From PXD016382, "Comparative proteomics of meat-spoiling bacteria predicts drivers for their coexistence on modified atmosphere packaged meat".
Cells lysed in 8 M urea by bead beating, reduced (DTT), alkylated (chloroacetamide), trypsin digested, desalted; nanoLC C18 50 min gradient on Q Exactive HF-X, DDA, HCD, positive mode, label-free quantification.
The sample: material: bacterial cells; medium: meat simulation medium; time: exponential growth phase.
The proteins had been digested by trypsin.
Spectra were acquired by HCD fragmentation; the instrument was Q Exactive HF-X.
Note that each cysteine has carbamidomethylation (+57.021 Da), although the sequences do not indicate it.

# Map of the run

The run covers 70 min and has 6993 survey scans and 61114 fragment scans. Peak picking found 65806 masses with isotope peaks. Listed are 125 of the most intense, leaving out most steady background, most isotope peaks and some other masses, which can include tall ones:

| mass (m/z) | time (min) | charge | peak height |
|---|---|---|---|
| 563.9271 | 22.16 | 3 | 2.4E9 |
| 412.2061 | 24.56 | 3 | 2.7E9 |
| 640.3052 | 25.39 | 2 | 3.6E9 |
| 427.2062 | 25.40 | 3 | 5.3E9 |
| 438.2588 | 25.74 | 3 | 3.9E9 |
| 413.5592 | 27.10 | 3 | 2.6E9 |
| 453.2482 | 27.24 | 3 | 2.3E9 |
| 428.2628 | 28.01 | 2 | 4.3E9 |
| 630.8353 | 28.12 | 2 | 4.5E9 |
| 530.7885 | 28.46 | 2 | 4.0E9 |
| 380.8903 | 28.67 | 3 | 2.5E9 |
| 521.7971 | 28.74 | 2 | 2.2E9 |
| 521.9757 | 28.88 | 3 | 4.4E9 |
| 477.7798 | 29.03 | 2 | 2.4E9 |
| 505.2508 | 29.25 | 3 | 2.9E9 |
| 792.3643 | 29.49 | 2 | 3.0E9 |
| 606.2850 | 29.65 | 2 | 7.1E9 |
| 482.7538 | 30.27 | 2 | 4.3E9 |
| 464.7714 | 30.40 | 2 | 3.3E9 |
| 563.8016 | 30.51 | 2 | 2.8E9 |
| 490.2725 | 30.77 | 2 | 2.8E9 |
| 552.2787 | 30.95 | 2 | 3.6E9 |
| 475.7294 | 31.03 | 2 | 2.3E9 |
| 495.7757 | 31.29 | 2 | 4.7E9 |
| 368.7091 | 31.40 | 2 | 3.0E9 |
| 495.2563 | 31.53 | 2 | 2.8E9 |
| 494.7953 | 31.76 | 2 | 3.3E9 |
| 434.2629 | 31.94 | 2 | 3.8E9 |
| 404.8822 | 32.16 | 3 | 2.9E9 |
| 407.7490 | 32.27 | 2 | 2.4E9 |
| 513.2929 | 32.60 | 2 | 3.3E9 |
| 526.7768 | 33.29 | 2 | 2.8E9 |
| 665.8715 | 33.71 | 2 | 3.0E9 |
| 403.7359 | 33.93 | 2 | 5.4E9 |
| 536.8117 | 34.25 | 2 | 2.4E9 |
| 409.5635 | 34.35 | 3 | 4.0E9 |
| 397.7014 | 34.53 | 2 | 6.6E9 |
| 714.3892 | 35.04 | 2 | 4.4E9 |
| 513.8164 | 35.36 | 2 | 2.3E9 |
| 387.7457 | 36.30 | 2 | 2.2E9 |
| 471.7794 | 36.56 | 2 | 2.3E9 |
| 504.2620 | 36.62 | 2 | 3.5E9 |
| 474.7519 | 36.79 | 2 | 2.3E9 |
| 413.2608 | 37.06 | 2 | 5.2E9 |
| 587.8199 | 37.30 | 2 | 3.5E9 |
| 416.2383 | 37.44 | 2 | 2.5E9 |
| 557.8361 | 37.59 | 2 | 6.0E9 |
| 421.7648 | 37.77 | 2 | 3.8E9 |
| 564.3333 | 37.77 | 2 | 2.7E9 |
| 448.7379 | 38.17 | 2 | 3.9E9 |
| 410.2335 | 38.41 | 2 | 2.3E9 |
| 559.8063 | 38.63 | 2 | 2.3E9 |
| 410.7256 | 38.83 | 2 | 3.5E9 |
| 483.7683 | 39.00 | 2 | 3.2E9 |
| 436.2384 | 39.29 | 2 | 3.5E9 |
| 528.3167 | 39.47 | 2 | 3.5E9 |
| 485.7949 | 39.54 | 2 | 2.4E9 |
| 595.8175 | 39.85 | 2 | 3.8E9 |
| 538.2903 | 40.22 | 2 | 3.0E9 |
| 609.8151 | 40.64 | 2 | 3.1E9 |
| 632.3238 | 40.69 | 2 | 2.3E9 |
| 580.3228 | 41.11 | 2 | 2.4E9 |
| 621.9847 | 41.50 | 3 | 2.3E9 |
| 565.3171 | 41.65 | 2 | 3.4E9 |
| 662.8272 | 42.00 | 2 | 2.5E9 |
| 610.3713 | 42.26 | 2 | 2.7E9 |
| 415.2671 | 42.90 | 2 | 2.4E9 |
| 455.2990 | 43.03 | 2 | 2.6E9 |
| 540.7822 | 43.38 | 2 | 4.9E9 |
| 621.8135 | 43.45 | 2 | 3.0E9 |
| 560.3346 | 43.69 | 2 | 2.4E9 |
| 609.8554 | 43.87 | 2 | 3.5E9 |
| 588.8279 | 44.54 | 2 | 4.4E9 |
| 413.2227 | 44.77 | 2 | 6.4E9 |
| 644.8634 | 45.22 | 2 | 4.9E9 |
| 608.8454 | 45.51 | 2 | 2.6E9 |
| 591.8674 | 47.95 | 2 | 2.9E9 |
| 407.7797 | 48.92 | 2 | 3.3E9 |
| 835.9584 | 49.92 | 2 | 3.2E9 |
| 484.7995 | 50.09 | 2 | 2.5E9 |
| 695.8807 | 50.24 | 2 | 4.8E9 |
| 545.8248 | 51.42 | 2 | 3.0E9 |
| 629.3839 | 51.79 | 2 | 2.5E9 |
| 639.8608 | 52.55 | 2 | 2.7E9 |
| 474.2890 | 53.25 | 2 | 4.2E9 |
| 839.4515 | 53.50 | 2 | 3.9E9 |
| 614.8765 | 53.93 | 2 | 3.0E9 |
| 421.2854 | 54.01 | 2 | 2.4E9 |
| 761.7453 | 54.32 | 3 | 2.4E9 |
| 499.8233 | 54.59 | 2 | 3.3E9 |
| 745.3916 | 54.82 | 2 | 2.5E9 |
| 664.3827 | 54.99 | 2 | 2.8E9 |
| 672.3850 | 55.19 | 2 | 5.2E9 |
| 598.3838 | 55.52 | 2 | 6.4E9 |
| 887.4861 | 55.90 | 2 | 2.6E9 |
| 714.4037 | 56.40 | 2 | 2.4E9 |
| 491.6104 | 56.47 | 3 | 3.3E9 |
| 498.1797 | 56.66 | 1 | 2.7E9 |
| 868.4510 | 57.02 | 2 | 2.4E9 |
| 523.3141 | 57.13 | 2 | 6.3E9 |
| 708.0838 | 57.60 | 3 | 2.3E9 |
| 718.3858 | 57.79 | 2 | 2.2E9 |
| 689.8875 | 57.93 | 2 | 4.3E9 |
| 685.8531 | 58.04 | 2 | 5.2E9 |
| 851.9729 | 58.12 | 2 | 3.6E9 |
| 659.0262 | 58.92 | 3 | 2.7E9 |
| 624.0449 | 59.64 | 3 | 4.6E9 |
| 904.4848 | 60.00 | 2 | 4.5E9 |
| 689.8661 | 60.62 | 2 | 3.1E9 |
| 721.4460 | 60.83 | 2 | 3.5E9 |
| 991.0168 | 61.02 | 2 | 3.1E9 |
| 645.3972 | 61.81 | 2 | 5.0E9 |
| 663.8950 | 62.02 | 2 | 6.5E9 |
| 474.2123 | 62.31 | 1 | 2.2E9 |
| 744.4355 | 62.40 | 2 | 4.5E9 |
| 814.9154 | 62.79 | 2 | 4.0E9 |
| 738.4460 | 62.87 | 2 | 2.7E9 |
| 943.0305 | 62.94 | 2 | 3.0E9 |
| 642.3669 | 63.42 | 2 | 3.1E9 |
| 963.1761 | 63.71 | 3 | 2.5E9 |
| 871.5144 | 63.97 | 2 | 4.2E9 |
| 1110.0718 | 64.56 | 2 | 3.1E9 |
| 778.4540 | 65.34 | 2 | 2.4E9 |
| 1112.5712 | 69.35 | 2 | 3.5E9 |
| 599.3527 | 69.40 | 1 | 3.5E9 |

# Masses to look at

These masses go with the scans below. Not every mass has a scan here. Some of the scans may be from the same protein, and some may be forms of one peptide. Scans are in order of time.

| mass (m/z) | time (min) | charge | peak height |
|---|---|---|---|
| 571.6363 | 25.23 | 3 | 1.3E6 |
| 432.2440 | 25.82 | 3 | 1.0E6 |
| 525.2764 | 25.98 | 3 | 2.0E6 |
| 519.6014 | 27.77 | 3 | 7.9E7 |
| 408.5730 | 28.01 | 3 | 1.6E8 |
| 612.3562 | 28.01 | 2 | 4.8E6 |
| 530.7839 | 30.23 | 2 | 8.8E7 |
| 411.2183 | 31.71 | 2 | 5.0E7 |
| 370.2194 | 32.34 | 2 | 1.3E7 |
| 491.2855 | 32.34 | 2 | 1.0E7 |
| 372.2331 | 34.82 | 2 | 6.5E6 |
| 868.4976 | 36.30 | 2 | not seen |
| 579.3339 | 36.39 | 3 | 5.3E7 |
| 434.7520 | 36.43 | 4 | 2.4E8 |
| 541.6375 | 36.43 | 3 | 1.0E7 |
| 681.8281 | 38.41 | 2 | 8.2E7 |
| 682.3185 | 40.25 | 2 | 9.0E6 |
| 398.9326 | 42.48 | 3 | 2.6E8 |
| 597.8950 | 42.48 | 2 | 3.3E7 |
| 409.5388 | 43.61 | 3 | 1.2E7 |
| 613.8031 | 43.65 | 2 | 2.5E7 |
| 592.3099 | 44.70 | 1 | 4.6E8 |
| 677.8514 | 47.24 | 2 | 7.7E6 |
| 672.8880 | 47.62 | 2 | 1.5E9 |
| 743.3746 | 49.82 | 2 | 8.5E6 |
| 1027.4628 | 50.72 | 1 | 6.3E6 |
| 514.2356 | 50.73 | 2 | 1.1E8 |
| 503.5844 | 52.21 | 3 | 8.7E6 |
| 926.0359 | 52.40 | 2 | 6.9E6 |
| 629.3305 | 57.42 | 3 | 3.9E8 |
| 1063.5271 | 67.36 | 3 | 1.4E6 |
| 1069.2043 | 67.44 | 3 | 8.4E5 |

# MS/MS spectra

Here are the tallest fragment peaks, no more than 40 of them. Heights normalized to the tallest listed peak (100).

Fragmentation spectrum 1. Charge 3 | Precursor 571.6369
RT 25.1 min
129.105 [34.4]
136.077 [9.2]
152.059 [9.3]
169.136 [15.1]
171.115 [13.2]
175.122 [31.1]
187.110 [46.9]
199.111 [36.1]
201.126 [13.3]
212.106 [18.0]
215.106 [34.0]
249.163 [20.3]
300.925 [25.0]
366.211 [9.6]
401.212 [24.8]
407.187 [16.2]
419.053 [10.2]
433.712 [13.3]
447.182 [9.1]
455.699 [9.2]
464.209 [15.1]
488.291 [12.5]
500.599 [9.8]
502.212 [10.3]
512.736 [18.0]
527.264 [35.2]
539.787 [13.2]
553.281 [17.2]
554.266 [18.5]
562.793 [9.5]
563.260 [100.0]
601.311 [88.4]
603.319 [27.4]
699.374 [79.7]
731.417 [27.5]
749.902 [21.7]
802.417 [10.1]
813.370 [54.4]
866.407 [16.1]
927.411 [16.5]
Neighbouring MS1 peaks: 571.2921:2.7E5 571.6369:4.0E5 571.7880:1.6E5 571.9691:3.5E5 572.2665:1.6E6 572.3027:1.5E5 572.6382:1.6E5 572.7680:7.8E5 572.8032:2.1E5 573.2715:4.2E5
Peaks accounted for:
ion	m/z
y1	175.122
y4++	249.163
y10++	601.311
y12++	699.374
y13++	749.902
b2	215.106
a2	187.110
Top hit: DVTPVPHN(-17.03)GCRPPKR, 35%

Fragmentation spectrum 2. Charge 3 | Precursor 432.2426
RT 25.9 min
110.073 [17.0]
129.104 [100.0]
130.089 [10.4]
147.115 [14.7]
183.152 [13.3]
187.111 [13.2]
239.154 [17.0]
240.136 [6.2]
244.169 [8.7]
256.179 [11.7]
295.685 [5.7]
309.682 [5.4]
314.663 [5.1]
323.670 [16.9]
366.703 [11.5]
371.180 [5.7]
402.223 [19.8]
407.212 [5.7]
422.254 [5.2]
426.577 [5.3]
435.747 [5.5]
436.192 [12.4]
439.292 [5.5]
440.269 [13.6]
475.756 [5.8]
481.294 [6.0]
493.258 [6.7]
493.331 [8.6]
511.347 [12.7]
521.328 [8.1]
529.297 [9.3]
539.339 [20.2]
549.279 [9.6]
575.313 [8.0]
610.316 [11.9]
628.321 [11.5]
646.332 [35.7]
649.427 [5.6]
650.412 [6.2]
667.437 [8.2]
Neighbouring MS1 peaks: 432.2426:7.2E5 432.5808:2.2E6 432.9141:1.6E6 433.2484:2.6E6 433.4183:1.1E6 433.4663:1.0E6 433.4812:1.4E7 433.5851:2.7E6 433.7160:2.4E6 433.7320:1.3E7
Peaks accounted for:
ion	m/z
y1	147.115
y2	244.169
b4	481.294
b5++	309.682
b6++	366.703
b7++	402.223
b8++	475.756
y1-H2O	129.104
y1-NH3	130.089
Imm-H	110.073
Top hit: RPQVHNAFTPK, 99%

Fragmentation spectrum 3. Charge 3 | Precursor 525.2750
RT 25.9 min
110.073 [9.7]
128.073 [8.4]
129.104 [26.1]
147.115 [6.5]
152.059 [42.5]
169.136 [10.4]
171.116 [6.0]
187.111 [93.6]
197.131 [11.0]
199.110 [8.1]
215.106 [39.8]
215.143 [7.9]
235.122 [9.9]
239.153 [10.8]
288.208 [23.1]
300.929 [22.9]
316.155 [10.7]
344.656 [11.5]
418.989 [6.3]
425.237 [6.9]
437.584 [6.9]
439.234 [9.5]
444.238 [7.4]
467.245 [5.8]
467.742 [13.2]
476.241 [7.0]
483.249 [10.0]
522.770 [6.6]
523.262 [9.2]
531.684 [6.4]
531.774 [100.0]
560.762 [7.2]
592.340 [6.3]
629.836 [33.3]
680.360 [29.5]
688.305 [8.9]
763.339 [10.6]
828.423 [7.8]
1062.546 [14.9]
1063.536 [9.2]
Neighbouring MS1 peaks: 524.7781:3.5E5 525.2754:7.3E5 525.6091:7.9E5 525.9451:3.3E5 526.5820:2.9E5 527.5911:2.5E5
Peaks accounted for:
ion	m/z
y1	147.115
y3++	171.116
y7	828.423
y8++	483.249
y9	1062.546
y9++	531.774
y11++	629.836
y12++	680.360
b2	215.106
b3	316.155
y1-H2O	129.104
y9-NH3++	523.262
a2	187.111
int. PV-CO	169.136
int. PV	197.131
int. TP	199.110
int. PH	235.122
Imm-H	110.073
Top hit: DVTPVPHNGCRPPK, 99%

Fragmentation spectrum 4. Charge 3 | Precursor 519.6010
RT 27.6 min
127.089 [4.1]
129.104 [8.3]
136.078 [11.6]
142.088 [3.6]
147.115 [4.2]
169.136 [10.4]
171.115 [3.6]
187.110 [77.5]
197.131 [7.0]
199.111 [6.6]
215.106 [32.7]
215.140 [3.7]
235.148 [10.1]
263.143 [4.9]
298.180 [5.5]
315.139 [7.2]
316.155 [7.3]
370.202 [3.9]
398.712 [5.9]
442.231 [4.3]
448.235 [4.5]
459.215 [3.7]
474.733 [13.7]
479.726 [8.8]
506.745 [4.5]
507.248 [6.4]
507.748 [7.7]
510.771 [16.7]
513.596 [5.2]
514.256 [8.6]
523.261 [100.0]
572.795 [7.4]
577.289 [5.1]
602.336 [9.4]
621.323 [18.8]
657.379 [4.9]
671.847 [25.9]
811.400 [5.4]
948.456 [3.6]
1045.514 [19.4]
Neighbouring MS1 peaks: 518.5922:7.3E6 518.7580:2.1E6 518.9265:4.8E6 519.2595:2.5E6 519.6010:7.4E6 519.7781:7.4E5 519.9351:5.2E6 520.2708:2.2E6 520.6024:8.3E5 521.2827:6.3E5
Compared with scan 3, the neutral mass is about 17.02 Da lighter. Shared peaks include that scan's b2, b3, y1 and y3++. Shifted by that mass, divided by the ion's charge: that scan's y7 to 811.400, y8++ to 474.733, y9 to 1045.514, y9++ to 523.261, y11++ to 621.323.
Peaks accounted for:
ion	m/z
y1	147.115
y3++	171.115
y7	811.400
y8	948.456
y8++	474.733
y9	1045.514
y9++	523.261
y10++	572.795
y11++	621.323
y12++	671.847
y12+++	448.235
b2	215.106
b3	316.155
y1-H2O	129.104
a2	187.110
precursor-H2O+++	513.596
int. PV-CO	169.136
int. PV	197.131
int. TP	199.111
int. VTP	298.180
Top hit: DVTPVPHN(-17.03)GCRPPK, 70%

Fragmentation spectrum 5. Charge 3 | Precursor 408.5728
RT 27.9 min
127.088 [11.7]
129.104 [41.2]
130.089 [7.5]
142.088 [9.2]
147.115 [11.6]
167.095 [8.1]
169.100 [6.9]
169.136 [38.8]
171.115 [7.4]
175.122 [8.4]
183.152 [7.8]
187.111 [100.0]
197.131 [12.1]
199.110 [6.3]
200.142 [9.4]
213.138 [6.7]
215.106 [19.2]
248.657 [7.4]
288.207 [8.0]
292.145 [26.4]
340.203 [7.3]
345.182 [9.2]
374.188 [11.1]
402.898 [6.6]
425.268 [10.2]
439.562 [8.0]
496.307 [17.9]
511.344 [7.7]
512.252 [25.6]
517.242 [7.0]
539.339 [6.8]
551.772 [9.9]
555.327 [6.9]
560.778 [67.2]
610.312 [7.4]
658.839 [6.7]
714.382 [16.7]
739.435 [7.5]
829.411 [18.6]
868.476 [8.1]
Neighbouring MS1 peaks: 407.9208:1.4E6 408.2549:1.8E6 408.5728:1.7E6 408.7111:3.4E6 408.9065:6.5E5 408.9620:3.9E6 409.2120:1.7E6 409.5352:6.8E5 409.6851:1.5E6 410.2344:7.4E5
Peaks accounted for:
ion	m/z
y1	175.122
y2	288.207
y3	425.268
y3++	213.138
y4	496.307
y4++	248.657
y7	739.435
y8	868.476
precursor-NH3+++	402.898
Top hit: KNIESGVAHIR, 90%

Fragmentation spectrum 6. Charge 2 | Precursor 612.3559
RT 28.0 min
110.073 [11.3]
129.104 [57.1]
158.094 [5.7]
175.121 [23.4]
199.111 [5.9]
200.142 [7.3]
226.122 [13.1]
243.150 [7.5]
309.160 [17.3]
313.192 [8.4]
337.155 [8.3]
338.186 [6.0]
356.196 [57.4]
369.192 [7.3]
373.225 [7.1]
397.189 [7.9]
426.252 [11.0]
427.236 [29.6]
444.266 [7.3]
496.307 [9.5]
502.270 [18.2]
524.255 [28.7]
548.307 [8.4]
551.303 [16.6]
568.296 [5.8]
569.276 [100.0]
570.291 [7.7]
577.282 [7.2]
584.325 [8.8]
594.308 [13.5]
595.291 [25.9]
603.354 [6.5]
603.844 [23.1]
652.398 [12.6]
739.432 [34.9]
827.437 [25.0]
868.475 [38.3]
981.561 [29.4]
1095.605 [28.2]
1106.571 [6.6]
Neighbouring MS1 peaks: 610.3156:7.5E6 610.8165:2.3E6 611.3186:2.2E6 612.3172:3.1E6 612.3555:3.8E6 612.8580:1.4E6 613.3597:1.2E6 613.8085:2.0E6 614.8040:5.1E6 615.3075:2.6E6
The same neutral mass as scan 5, at another charge and at about the same time. Shared peaks include that scan's y1, y4, y7 and y8.
Peaks accounted for:
ion	m/z
y1	175.121
y4	496.307
y6	652.398
y7	739.432
y8	868.475
y9	981.561
y10	1095.605
y10++	548.307
b2	243.150
y1-NH3	158.094
b2-NH3	226.122
b7-NH3++	356.196
precursor-H2O++	603.354
precursor-NH3++	603.844
Imm-H	110.073
Top hit: KNIESGVAHIR, 99%

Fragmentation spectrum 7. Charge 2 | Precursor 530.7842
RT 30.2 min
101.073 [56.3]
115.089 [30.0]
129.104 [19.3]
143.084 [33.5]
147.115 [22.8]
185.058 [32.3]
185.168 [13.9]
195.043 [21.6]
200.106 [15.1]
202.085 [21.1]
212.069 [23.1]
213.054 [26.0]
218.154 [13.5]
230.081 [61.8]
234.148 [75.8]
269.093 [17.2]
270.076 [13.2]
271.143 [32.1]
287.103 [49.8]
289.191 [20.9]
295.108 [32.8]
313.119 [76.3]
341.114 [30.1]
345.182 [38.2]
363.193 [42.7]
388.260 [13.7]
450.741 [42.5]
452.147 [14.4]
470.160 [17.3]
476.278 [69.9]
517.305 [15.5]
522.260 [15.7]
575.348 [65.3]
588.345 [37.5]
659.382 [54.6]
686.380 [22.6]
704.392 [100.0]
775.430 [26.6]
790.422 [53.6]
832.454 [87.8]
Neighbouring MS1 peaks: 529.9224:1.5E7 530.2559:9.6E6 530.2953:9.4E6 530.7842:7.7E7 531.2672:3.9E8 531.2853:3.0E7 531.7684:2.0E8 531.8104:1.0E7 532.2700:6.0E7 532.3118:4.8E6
Peaks accounted for:
ion	m/z
y1	147.115
y2	218.154
y3	289.191
y4	388.260
y5	517.305
y6	588.345
y7	659.382
y8	790.422
b2	143.084
b3	271.143
y1-H2O	129.104
y9-H2O++	450.741
a2	115.089
Imm-Q	101.073
Top hit: AAQMAAEVAAK, 99%

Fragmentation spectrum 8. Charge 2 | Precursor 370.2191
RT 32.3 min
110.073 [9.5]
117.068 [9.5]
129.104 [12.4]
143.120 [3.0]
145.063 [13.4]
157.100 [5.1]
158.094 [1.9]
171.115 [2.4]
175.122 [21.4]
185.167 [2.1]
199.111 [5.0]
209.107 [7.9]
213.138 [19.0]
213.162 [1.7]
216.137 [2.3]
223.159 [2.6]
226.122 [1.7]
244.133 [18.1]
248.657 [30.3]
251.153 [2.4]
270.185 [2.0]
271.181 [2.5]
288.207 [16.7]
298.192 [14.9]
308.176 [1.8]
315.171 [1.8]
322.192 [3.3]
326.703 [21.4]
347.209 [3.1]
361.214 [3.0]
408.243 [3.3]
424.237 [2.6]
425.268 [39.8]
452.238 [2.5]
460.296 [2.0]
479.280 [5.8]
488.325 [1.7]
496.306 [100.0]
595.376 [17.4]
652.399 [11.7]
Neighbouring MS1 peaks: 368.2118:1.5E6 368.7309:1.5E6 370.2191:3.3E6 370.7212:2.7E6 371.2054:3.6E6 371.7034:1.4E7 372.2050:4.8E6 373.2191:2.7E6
Compared with scan 5, this peptide measures about 484.27 Da lighter. The peaks in common include that scan's y1, y2, y3, y4 and y4++.
Peaks accounted for:
ion	m/z
y1	175.122
y2	288.207
y3	425.268
y4	496.306
y4++	248.657
y5	595.376
y5++	298.192
y6	652.399
y6++	326.703
b2	145.063
b3	244.133
b4	315.171
y1-NH3	158.094
y2-NH3	271.181
y3-NH3	408.243
y4-NH3	479.280
b3-H2O	226.122
a2	117.068
a3	216.137
precursor-H2O++	361.214
int. GV-CO	129.104
int. VA-CO	143.120
int. GV	157.100
int. VA	171.115
int. AH	209.107
int. HI-CO	223.159
int. HI	251.153
int. VAH	308.176
int. AHI	322.192
Imm-H	110.073
Top hit: SGVAHIR, 99%

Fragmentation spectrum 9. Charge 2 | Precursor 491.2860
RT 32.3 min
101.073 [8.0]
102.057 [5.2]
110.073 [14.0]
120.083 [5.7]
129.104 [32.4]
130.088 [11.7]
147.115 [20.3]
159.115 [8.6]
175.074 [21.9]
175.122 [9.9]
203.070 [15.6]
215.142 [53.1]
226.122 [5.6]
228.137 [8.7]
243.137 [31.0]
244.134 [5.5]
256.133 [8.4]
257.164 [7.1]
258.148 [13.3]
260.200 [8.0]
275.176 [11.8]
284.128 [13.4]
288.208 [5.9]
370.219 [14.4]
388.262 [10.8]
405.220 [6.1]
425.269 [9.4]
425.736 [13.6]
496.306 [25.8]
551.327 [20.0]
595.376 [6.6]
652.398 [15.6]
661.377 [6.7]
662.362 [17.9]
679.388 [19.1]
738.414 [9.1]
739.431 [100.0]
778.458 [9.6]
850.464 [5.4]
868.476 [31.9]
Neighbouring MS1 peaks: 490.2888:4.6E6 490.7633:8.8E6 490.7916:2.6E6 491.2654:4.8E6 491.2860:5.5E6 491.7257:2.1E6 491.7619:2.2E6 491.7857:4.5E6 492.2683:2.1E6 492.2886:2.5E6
Relative to scan 8, the neutral mass is about 242.13 Da heavier. The two peak together, so the shorter may have broken off the longer in the ion source. Shared peaks include scan 8's y1, y2, y3, y4, y5 and y6.
Peaks accounted for:
ion	m/z
y1	175.122
y2	288.208
y3	425.269
y4	496.306
y5	595.376
y6	652.398
y7	739.431
y7++	370.219
y8	868.476
b2	243.137
y8-H2O	850.464
y8-H2O++	425.736
a2	215.142
int. SGV-H2O	226.122
int. GVA	228.137
int. SGV	244.134
Imm-E	102.057
Imm-H	110.073
Top hit: IESGVAHIR, 99%

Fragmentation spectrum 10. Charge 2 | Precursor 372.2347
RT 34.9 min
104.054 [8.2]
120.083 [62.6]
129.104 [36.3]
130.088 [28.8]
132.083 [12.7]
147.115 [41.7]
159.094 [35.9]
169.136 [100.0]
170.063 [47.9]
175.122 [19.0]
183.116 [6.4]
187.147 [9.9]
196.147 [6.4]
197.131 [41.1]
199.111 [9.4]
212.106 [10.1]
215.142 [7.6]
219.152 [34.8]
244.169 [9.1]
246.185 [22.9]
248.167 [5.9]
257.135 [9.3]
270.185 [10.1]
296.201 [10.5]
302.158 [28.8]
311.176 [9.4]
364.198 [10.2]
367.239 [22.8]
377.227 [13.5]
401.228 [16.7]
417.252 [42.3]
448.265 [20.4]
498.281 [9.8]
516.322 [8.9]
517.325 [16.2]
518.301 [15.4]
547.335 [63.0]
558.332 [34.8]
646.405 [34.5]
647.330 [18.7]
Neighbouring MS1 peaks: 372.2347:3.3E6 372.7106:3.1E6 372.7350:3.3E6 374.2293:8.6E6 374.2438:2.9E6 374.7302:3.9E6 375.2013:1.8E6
Peaks accounted for:
ion	m/z
y1	147.115
y2	246.185
y3	377.227
y4	448.265
y5	547.335
y6	646.405
b2	197.131
b3	296.201
b4	367.239
b5	498.281
y1-H2O	129.104
y1-NH3	130.088
a2	169.136
int. VVA	270.185
int. VAM	302.158
int. VVAM	401.228
Imm-M	104.054
Top hit: PVVAMVK, 99%

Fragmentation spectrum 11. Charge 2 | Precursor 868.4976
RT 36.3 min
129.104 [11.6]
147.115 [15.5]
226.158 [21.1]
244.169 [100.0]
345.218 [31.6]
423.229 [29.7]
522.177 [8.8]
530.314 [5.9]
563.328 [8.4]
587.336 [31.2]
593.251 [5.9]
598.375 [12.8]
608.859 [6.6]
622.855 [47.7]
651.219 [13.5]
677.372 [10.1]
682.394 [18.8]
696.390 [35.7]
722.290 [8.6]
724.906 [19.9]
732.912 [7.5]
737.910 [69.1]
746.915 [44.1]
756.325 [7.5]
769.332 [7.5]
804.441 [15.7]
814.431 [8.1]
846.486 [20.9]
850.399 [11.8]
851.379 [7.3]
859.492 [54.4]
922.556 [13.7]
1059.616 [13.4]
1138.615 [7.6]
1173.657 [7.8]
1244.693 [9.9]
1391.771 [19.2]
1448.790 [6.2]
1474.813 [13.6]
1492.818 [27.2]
Relative to scan 2, the neutral mass is about 441.27 Da heavier. The peaks in common include that scan's y1 and y2. Shifted by that mass, divided by the ion's charge: that scan's b4 to 922.556 (b8 here), b5++ to 530.314 (b9++ here), b6++ to 587.336 (b10++ here), b7++ to 622.855 (b11++ here), b8++ to 696.390 (b12++ here).
Peaks accounted for:
ion	m/z
y1	147.115
y2	244.169
y3	345.218
y5	563.328
y6	677.372
y7	814.431
y10	1138.615
b5	598.375
b8	922.556
b9	1059.616
b9++	530.314
b10	1173.657
b10++	587.336
b11	1244.693
b11++	622.855
b12	1391.771
b12++	696.390
b13	1492.818
b13++	746.915
y1-H2O	129.104
y2-H2O	226.158
b13-H2O	1474.813
b13-H2O++	737.910
precursor-H2O++	859.492
Top hit: ITINRPQVHNAFTPK, 99%

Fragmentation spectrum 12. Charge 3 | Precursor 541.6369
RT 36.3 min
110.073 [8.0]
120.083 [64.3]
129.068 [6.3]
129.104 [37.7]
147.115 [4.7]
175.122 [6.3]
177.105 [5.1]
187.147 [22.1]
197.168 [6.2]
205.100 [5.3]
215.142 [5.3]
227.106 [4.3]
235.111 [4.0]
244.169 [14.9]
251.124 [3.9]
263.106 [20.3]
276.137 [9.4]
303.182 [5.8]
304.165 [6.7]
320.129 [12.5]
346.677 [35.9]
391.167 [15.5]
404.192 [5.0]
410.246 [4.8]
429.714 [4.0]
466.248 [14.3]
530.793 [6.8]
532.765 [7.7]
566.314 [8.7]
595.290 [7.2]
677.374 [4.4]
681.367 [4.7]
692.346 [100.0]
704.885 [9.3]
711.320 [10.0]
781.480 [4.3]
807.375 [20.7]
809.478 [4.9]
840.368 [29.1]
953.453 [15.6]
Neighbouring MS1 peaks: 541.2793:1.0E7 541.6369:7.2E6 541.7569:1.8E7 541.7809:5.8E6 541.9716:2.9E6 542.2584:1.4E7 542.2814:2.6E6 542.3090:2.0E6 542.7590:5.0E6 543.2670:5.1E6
Compared with scan 11, this peptide measures about 113.09 Da lighter. The peaks in common include that scan's y1, y2 and y6. Moved by the same mass, divided by the ion's charge: scan 11's b8 to 809.478 (b7 here), b10++ to 530.793 (b9++ here), b11++ to 566.314 (b10++ here).
Peaks accounted for:
ion	m/z
y1	147.115
y2	244.169
y6	677.374
y12++	704.885
b2	215.142
b7	809.478
b9++	530.793
b10++	566.314
y1-H2O	129.104
b12-H2O++	681.367
a2	187.147
a7	781.480
Imm-H	110.073
Imm-F	120.083
Top hit: TINRPQVHNAFTPK, 95%

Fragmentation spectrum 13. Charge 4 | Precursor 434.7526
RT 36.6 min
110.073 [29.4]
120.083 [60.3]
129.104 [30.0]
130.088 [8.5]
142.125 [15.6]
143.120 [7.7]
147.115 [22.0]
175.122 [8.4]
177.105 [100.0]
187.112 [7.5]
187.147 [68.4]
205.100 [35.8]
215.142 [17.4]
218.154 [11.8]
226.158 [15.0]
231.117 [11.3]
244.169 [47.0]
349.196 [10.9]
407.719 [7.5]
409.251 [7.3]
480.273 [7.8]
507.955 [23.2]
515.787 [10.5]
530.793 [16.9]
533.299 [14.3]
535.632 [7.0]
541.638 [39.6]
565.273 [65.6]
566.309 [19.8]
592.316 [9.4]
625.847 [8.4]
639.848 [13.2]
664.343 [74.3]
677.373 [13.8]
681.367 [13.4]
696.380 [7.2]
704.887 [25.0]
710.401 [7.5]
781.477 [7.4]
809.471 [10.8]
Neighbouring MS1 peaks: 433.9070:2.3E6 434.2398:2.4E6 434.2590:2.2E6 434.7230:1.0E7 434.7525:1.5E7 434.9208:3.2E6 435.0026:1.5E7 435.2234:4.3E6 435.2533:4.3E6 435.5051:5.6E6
Same neutral mass as scan 11, in a different charge state and at about the same time. Recurring here: scan 11's y1, y2 and y6.
Peaks accounted for:
ion	m/z
y1	147.115
y2	244.169
y6	677.373
y7++	407.719
y12++	704.887
y13+++	507.955
y14+++	541.638
b2	215.142
y1-H2O	129.104
y1-NH3	130.088
y2-H2O	226.158
a2	187.147
Imm-H	110.073
Imm-F	120.083
Top hit: ITINRPQVHNAFTPK, 99%

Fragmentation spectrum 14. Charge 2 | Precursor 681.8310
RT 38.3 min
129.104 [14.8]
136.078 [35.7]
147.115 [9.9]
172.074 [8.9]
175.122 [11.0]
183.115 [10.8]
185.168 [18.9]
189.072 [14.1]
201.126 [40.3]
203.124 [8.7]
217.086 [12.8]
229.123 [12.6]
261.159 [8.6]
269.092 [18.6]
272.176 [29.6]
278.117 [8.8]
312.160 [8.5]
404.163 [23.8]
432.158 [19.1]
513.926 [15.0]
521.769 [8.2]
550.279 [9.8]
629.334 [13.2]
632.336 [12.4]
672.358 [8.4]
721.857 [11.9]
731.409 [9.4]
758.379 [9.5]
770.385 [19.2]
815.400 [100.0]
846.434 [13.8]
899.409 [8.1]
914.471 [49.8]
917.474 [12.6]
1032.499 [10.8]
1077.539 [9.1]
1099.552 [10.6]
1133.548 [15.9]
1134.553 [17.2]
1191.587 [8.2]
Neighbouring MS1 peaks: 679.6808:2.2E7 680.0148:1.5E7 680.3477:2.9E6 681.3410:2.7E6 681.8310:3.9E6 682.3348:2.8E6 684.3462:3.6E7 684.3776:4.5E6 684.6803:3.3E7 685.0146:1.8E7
Peaks accounted for:
ion	m/z
y1	175.122
y2	272.176
y5	629.334
y6	758.379
y7	815.400
y8	914.471
y9	1077.539
y10	1134.553
y11	1191.587
b2	172.074
b4-NH3	269.092
b5-NH3	432.158
int. GGY	278.117
Imm-Y	136.078
Top hit: GNGGYVGEDEIPR, 99%

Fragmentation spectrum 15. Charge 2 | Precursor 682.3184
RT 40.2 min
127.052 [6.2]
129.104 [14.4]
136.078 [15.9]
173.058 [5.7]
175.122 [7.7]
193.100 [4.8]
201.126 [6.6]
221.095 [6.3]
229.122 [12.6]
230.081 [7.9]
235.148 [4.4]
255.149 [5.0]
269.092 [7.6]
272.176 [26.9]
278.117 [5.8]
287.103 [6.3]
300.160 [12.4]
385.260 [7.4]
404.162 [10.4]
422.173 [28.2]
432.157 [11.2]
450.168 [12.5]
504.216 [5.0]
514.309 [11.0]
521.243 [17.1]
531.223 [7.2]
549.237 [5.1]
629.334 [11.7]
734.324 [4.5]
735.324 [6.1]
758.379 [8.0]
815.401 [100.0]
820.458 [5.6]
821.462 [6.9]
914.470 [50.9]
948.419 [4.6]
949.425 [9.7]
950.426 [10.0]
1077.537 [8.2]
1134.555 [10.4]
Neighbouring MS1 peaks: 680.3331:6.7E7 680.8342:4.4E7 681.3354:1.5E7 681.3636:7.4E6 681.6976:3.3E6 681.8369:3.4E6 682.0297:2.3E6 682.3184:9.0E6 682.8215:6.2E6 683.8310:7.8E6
Compared with scan 14, the neutral mass is about 0.97 Da heavier. The peaks in common include scan 14's y1, y2, y5, y6, y7, y8, y9 and y10.
Peaks accounted for:
ion	m/z
y1	175.122
y2	272.176
y3	385.260
y4	514.309
y5	629.334
y6	758.379
y7	815.401
y8	914.470
y9	1077.537
y10	1134.555
b2	173.058
b3	230.081
b4	287.103
b5	450.168
b6	549.237
y2-NH3	255.149
b4-H2O	269.092
b5-H2O	432.157
b6-H2O	531.223
a5	422.173
a6	521.243
int. GY-CO	193.100
int. GY	221.095
int. GGY	278.117
Imm-Y	136.078
Top hit: GN(+0.98)GGYVGEDEIPR, 98%

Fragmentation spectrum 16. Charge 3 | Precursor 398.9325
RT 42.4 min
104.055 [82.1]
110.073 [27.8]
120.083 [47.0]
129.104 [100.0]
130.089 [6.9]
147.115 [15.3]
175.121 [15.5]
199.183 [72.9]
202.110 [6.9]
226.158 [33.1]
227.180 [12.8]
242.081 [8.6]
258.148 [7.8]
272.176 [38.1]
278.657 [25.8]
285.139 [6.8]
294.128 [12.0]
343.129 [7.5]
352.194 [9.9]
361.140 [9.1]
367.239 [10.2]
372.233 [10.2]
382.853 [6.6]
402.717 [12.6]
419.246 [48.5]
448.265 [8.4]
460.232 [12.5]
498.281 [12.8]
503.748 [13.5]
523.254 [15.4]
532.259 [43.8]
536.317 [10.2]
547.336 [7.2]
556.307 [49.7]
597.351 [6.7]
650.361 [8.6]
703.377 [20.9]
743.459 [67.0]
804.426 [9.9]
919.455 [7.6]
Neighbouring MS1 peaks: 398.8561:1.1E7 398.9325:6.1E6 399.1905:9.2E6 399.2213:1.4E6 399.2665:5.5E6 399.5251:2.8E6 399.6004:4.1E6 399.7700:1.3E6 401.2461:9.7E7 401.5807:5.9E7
Against scan 10, the neutral mass is about 451.32 Da heavier. The peaks in common include that scan's y1, y4 and y5.
Peaks accounted for:
ion	m/z
y1	147.115
y4	448.265
y5	547.336
y7	743.459
y7++	372.233
b2	227.180
y1-H2O	129.104
y1-NH3	130.089
a2	199.183
int. PVVA	367.239
int. PVVAM	498.281
int. PVVAMV	597.351
Imm-M	104.055
Top hit: IIPKPVVAMVK, 90%
Probable co-eluting peptide: MGSDTFHFPR, charge 3, m/z 398.86; its peaks: y1 175.121, y2 272.176, y3 419.246, y4 556.307, y5 703.377, y6 804.426, y7 919.455

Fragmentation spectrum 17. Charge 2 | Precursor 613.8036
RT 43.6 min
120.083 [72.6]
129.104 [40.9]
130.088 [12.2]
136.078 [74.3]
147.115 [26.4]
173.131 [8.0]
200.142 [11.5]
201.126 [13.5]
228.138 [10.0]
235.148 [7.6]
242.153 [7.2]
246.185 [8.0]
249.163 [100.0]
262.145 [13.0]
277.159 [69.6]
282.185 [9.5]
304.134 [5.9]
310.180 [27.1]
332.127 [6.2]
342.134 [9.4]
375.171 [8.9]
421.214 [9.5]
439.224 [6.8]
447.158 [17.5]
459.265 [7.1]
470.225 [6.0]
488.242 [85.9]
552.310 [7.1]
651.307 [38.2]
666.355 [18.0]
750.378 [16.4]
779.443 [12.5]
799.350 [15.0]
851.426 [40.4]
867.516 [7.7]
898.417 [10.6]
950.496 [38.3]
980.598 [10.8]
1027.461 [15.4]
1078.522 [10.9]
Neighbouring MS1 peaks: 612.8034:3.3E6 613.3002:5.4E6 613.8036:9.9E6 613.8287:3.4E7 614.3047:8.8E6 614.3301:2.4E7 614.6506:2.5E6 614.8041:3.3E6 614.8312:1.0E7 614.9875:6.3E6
Peaks accounted for:
ion	m/z
y5	799.350
y6	898.417
y7	1027.461
b2	200.142
Imm-F	120.083
Top hit: AKEVWFMCR, 90%

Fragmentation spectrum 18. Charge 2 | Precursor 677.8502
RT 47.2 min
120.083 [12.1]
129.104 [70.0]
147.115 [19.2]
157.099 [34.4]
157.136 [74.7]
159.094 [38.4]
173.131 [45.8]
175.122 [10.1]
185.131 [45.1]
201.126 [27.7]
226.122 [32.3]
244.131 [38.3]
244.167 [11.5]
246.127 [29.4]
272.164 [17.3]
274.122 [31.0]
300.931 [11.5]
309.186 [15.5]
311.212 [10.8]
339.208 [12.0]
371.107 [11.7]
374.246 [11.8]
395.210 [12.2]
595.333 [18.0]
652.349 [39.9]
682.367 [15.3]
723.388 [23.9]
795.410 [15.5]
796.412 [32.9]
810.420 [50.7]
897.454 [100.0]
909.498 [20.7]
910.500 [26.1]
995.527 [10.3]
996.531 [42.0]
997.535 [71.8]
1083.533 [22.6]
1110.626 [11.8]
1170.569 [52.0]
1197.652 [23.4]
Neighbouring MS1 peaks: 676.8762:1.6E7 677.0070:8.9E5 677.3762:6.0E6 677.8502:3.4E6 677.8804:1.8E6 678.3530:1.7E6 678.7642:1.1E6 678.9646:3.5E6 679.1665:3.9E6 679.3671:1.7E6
Peaks accounted for:
ion	m/z
y1	175.122
y3	395.210
y5	595.333
y6	652.349
y7	723.388
y8	810.420
y9	897.454
y10	1083.533
y11	1170.569
b2	185.131
b3	272.164
a2	157.136
a3	244.167
int. IS-CO	173.131
int. IS	201.126
int. SW-CO	246.127
int. SW	274.122
Imm-W	159.094
Top hit: AISWSSAGSLGYR, 99%

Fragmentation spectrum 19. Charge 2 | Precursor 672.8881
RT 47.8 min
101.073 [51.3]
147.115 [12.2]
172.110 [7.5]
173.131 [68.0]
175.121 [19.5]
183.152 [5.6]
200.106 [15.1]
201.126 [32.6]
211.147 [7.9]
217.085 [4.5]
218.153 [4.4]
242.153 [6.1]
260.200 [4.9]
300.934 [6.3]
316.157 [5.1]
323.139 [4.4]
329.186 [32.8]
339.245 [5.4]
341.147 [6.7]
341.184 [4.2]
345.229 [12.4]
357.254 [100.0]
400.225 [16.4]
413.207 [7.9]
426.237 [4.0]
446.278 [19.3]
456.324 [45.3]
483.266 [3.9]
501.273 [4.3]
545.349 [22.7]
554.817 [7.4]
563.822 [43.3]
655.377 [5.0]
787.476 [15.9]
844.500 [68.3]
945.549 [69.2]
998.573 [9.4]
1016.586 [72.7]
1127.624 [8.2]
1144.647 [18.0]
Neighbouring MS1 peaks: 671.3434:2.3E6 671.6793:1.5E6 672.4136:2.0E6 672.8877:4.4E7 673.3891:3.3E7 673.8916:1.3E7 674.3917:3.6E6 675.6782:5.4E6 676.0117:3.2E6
Peaks accounted for:
ion	m/z
y1	175.121
y3	345.229
y4	446.278
y5	545.349
y7	787.476
y8	844.500
y9	945.549
y10	1016.586
y11	1144.647
b2	201.126
b3	329.186
b4	400.225
b5	501.273
y10-H2O	998.573
y11-NH3	1127.624
y11-H2O++	563.822
b5-H2O	483.266
a2	173.131
int. QA-CO	172.110
int. QA	200.106
int. LQ	242.153
Imm-Q	101.073
Top hit: SLQATGLEVTGIR, 99%

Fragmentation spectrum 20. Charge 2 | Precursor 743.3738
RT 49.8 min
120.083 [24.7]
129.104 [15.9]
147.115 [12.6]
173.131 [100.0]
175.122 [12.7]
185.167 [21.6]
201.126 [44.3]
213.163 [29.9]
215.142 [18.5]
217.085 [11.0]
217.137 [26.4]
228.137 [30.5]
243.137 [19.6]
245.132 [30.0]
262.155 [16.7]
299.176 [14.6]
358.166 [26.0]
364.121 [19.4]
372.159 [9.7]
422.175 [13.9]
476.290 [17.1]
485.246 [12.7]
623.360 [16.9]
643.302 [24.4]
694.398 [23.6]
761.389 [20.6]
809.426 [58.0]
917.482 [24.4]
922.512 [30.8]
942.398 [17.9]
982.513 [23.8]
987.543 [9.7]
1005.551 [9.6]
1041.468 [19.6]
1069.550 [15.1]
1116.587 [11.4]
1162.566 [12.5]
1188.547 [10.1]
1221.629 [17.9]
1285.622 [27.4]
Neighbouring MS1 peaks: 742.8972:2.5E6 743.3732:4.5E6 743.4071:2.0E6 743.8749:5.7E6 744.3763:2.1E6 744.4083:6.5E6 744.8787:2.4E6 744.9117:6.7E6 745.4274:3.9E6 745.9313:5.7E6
Peaks accounted for:
ion	m/z
y1	175.122
y2	262.155
y4	476.290
y5	623.360
y6	694.398
y7	809.426
y8	922.512
y9	1069.550
y11	1285.622
b2	201.126
y9-CH4SO	1005.551
y11-CH4SO	1221.629
a2	173.131
int. TI	215.142
int. SE	217.085
int. SEM(+15.99)	364.121
Imm-F	120.083
Top hit: TVSEM(+15.99)IDAFTISR, 65%; alternatively TVSEM(+15.99)IDAFTLSR, 35%
I/L variants: identical fragment masses.

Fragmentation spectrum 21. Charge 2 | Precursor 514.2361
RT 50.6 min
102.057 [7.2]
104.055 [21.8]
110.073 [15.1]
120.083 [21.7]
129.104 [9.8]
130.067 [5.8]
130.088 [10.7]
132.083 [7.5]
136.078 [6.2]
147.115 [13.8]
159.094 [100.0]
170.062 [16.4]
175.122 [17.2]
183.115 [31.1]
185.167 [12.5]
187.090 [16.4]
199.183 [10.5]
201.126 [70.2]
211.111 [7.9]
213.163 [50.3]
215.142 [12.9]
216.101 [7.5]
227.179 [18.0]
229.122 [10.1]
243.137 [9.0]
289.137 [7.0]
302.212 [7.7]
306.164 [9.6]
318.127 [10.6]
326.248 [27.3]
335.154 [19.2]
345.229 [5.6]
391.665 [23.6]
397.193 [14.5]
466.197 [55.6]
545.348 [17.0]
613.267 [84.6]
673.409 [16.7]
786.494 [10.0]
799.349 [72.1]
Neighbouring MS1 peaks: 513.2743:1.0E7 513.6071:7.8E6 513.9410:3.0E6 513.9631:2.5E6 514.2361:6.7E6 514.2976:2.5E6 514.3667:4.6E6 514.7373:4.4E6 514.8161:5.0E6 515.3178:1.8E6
Peaks accounted for:
ion	m/z
y1	175.122
y2	335.154
y3	466.197
y4	613.267
y5	799.349
b2	229.122
y2-NH3	318.127
y5-NH3++	391.665
b2-H2O	211.111
b3-H2O	397.193
a1	102.057
a2	201.126
Imm-M	104.055
Imm-F	120.083
Imm-W	159.094
Top hit: EVWFMCR, 99%

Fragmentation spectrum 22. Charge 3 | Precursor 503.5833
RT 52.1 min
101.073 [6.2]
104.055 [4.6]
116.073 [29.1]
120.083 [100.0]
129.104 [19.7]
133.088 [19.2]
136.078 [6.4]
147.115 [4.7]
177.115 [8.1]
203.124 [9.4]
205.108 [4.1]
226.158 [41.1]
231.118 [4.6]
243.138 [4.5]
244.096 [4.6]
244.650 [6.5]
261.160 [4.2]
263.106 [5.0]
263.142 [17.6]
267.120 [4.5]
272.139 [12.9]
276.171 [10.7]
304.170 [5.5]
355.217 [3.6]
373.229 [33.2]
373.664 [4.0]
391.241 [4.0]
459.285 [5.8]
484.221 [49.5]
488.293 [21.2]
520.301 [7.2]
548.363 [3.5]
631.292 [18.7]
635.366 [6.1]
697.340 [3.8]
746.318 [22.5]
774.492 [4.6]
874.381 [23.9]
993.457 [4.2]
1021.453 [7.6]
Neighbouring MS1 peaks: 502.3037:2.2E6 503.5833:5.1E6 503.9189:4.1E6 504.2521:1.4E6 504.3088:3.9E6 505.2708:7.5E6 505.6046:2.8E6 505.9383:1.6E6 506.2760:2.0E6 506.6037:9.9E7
Peaks accounted for:
ion	m/z
y1	116.073
y2	263.142
y3	391.241
y4	488.293
y4++	244.650
y5	635.366
b2	272.139
b4	484.221
b5	631.292
b6	746.318
b6++	373.664
b7	874.381
b8	1021.453
b11++	697.340
y3-H2O	373.229
a8	993.457
int. PK	226.158
int. DQ	244.096
int. DF	263.106
int. FPKF	520.301
Imm-Q	101.073
Imm-F	120.083
Top hit: RDPDFDQFPKFP, 99%

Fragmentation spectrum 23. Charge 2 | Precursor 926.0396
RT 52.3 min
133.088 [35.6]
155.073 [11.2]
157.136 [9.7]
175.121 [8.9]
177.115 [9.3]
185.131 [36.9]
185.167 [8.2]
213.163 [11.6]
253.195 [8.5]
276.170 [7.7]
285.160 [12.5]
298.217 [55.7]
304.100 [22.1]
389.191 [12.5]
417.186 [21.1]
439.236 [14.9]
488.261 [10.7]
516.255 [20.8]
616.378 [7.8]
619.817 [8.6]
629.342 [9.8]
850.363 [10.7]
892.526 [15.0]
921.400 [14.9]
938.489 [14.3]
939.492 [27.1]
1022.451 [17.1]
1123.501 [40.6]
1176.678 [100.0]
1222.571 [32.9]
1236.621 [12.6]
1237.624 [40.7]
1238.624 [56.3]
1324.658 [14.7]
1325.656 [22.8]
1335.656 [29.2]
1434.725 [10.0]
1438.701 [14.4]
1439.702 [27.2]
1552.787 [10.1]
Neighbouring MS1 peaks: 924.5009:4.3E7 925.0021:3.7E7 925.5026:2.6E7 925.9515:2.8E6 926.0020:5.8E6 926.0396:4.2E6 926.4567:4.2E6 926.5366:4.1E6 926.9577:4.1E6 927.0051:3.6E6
Peaks accounted for: no ion series assigned
Top hit: unknown

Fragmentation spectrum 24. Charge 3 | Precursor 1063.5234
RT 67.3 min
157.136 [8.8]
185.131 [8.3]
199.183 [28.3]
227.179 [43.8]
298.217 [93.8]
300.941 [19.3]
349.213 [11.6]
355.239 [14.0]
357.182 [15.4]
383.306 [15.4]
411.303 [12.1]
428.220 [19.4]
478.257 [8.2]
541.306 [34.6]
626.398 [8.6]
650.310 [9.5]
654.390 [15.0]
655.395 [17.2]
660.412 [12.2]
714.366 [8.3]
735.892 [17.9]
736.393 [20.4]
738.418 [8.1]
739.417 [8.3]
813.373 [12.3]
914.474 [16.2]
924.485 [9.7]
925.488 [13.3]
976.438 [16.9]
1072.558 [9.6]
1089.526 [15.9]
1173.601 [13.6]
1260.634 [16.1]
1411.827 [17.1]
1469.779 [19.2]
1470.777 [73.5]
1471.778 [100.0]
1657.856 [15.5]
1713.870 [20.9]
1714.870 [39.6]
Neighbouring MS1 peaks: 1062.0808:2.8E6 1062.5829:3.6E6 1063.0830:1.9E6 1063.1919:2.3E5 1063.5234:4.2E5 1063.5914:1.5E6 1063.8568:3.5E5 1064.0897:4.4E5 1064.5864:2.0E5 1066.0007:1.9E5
Peaks accounted for:
ion	m/z
y6	650.310
y7	813.373
y8	976.438
y9	1089.526
Top hit: AAMNADTDGLAGIQQLAGDATLLYYTSDEAK at M+1, 55%

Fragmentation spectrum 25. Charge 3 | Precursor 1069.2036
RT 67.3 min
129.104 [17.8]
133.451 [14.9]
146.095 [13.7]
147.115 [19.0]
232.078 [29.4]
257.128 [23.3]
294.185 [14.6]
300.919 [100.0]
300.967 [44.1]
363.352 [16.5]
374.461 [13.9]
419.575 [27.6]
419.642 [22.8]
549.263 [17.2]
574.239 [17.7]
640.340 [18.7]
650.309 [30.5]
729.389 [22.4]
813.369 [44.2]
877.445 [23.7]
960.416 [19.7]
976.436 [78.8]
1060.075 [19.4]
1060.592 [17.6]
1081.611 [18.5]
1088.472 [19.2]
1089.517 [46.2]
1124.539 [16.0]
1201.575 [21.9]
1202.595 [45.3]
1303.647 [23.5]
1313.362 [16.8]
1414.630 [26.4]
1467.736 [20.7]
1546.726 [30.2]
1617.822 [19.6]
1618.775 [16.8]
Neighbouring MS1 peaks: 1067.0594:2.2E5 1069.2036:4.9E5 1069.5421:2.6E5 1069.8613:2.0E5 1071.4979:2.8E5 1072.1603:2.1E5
Peaks accounted for:
ion	m/z
y1	147.115
y5	549.263
y6	650.309
y7	813.369
y8	976.436
y9	1089.517
y10	1202.595
y11	1303.647
y14	1546.726
y1-H2O	129.104
Top hit: AAM(+15.99)NADTDGLAGIQQLAGDATLLYYTSDEAK at M+2, 80%; alternatively AAM(+15.99)N(+0.98)ADTDGLAGIQQLAGDATLLYYTSDEAK at M+1, 5%
Either deamidation, or the instrument picked a heavier isotope.

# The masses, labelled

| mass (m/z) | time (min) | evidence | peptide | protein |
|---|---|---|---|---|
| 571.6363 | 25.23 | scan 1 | DVTPVPHN(-17.03)GCRPPKR (only a guess) | rpsK, if the peptide is right |
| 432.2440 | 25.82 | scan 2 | RPQVHNAFTPK | menB |
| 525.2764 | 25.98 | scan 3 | DVTPVPHNGCRPPK | rpsK |
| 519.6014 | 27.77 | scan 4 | DVTPVPHN(-17.03)GCRPPK (uncertain) | rpsK, if the peptide is right |
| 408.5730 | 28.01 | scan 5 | KNIESGVAHIR | rpsK |
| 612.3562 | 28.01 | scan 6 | KNIESGVAHIR | rpsK |
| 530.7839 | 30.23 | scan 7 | AAQMAAEVAAK | rpsK |
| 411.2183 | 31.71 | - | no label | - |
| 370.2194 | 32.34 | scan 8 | SGVAHIR | rpsK |
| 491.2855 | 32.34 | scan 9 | IESGVAHIR | rpsK |
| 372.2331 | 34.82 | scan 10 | PVVAMVK | menB |
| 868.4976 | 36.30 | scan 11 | ITINRPQVHNAFTPK | menB |
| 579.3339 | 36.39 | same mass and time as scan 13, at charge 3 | ITINRPQVHNAFTPK | menB |
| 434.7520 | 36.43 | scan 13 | ITINRPQVHNAFTPK | menB |
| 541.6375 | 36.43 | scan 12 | TINRPQVHNAFTPK | menB |
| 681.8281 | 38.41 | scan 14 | GNGGYVGEDEIPR | menB |
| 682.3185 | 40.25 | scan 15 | GN(+0.98)GGYVGEDEIPR | menB |
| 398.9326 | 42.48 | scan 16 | IIPKPVVAMVK | menB |
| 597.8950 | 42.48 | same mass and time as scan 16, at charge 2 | IIPKPVVAMVK | menB |
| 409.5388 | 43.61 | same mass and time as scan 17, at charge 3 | AKEVWFMCR | menB |
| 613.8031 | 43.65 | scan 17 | AKEVWFMCR | menB |
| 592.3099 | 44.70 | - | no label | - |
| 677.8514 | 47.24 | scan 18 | AISWSSAGSLGYR | rpsK |
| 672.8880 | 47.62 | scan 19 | SLQATGLEVTGIR | rpsK |
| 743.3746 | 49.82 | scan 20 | TVSEM(+15.99)IDAFTISR (I or L uncertain) | menB |
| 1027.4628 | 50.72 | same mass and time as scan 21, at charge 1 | EVWFMCR | menB |
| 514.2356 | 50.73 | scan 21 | EVWFMCR | menB |
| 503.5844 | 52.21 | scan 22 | RDPDFDQFPKFP | menB |
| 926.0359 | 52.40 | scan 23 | no label | - |
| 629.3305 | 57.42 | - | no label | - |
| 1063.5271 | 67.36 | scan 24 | AAMNADTDGLAGIQQLAGDATLLYYTSDEAK at M+1 (uncertain) | menB, if the peptide is right |
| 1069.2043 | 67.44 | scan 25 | AAM(+15.99)NADTDGLAGIQQLAGDATLLYYTSDEAK at M+2 (uncertain) | menB |

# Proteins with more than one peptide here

- Scans 2, 10, 11, 12, 13, 14, 15, 16, 17, 20, 21, 22 and 25: 11 peptides of 1,4-dihydroxy-2-naphthoyl-CoA synthase (menB, A0A2R8A3L4). These scans cover residues 25-52, 80-92, 104-114, 167-175, 221-251 and 261-272 of its 272 residues. Scan 24 may belong here too.
- Scans 3, 5, 6, 7, 8, 9, 18 and 19: 7 peptides of Small ribosomal subunit protein uS11 (rpsK, A0A2R7ZU41). These scans cover residues 14-24, 41-53, 62-72 and 99-125 of its 129 residues. Scans 1 and 4 may belong here too.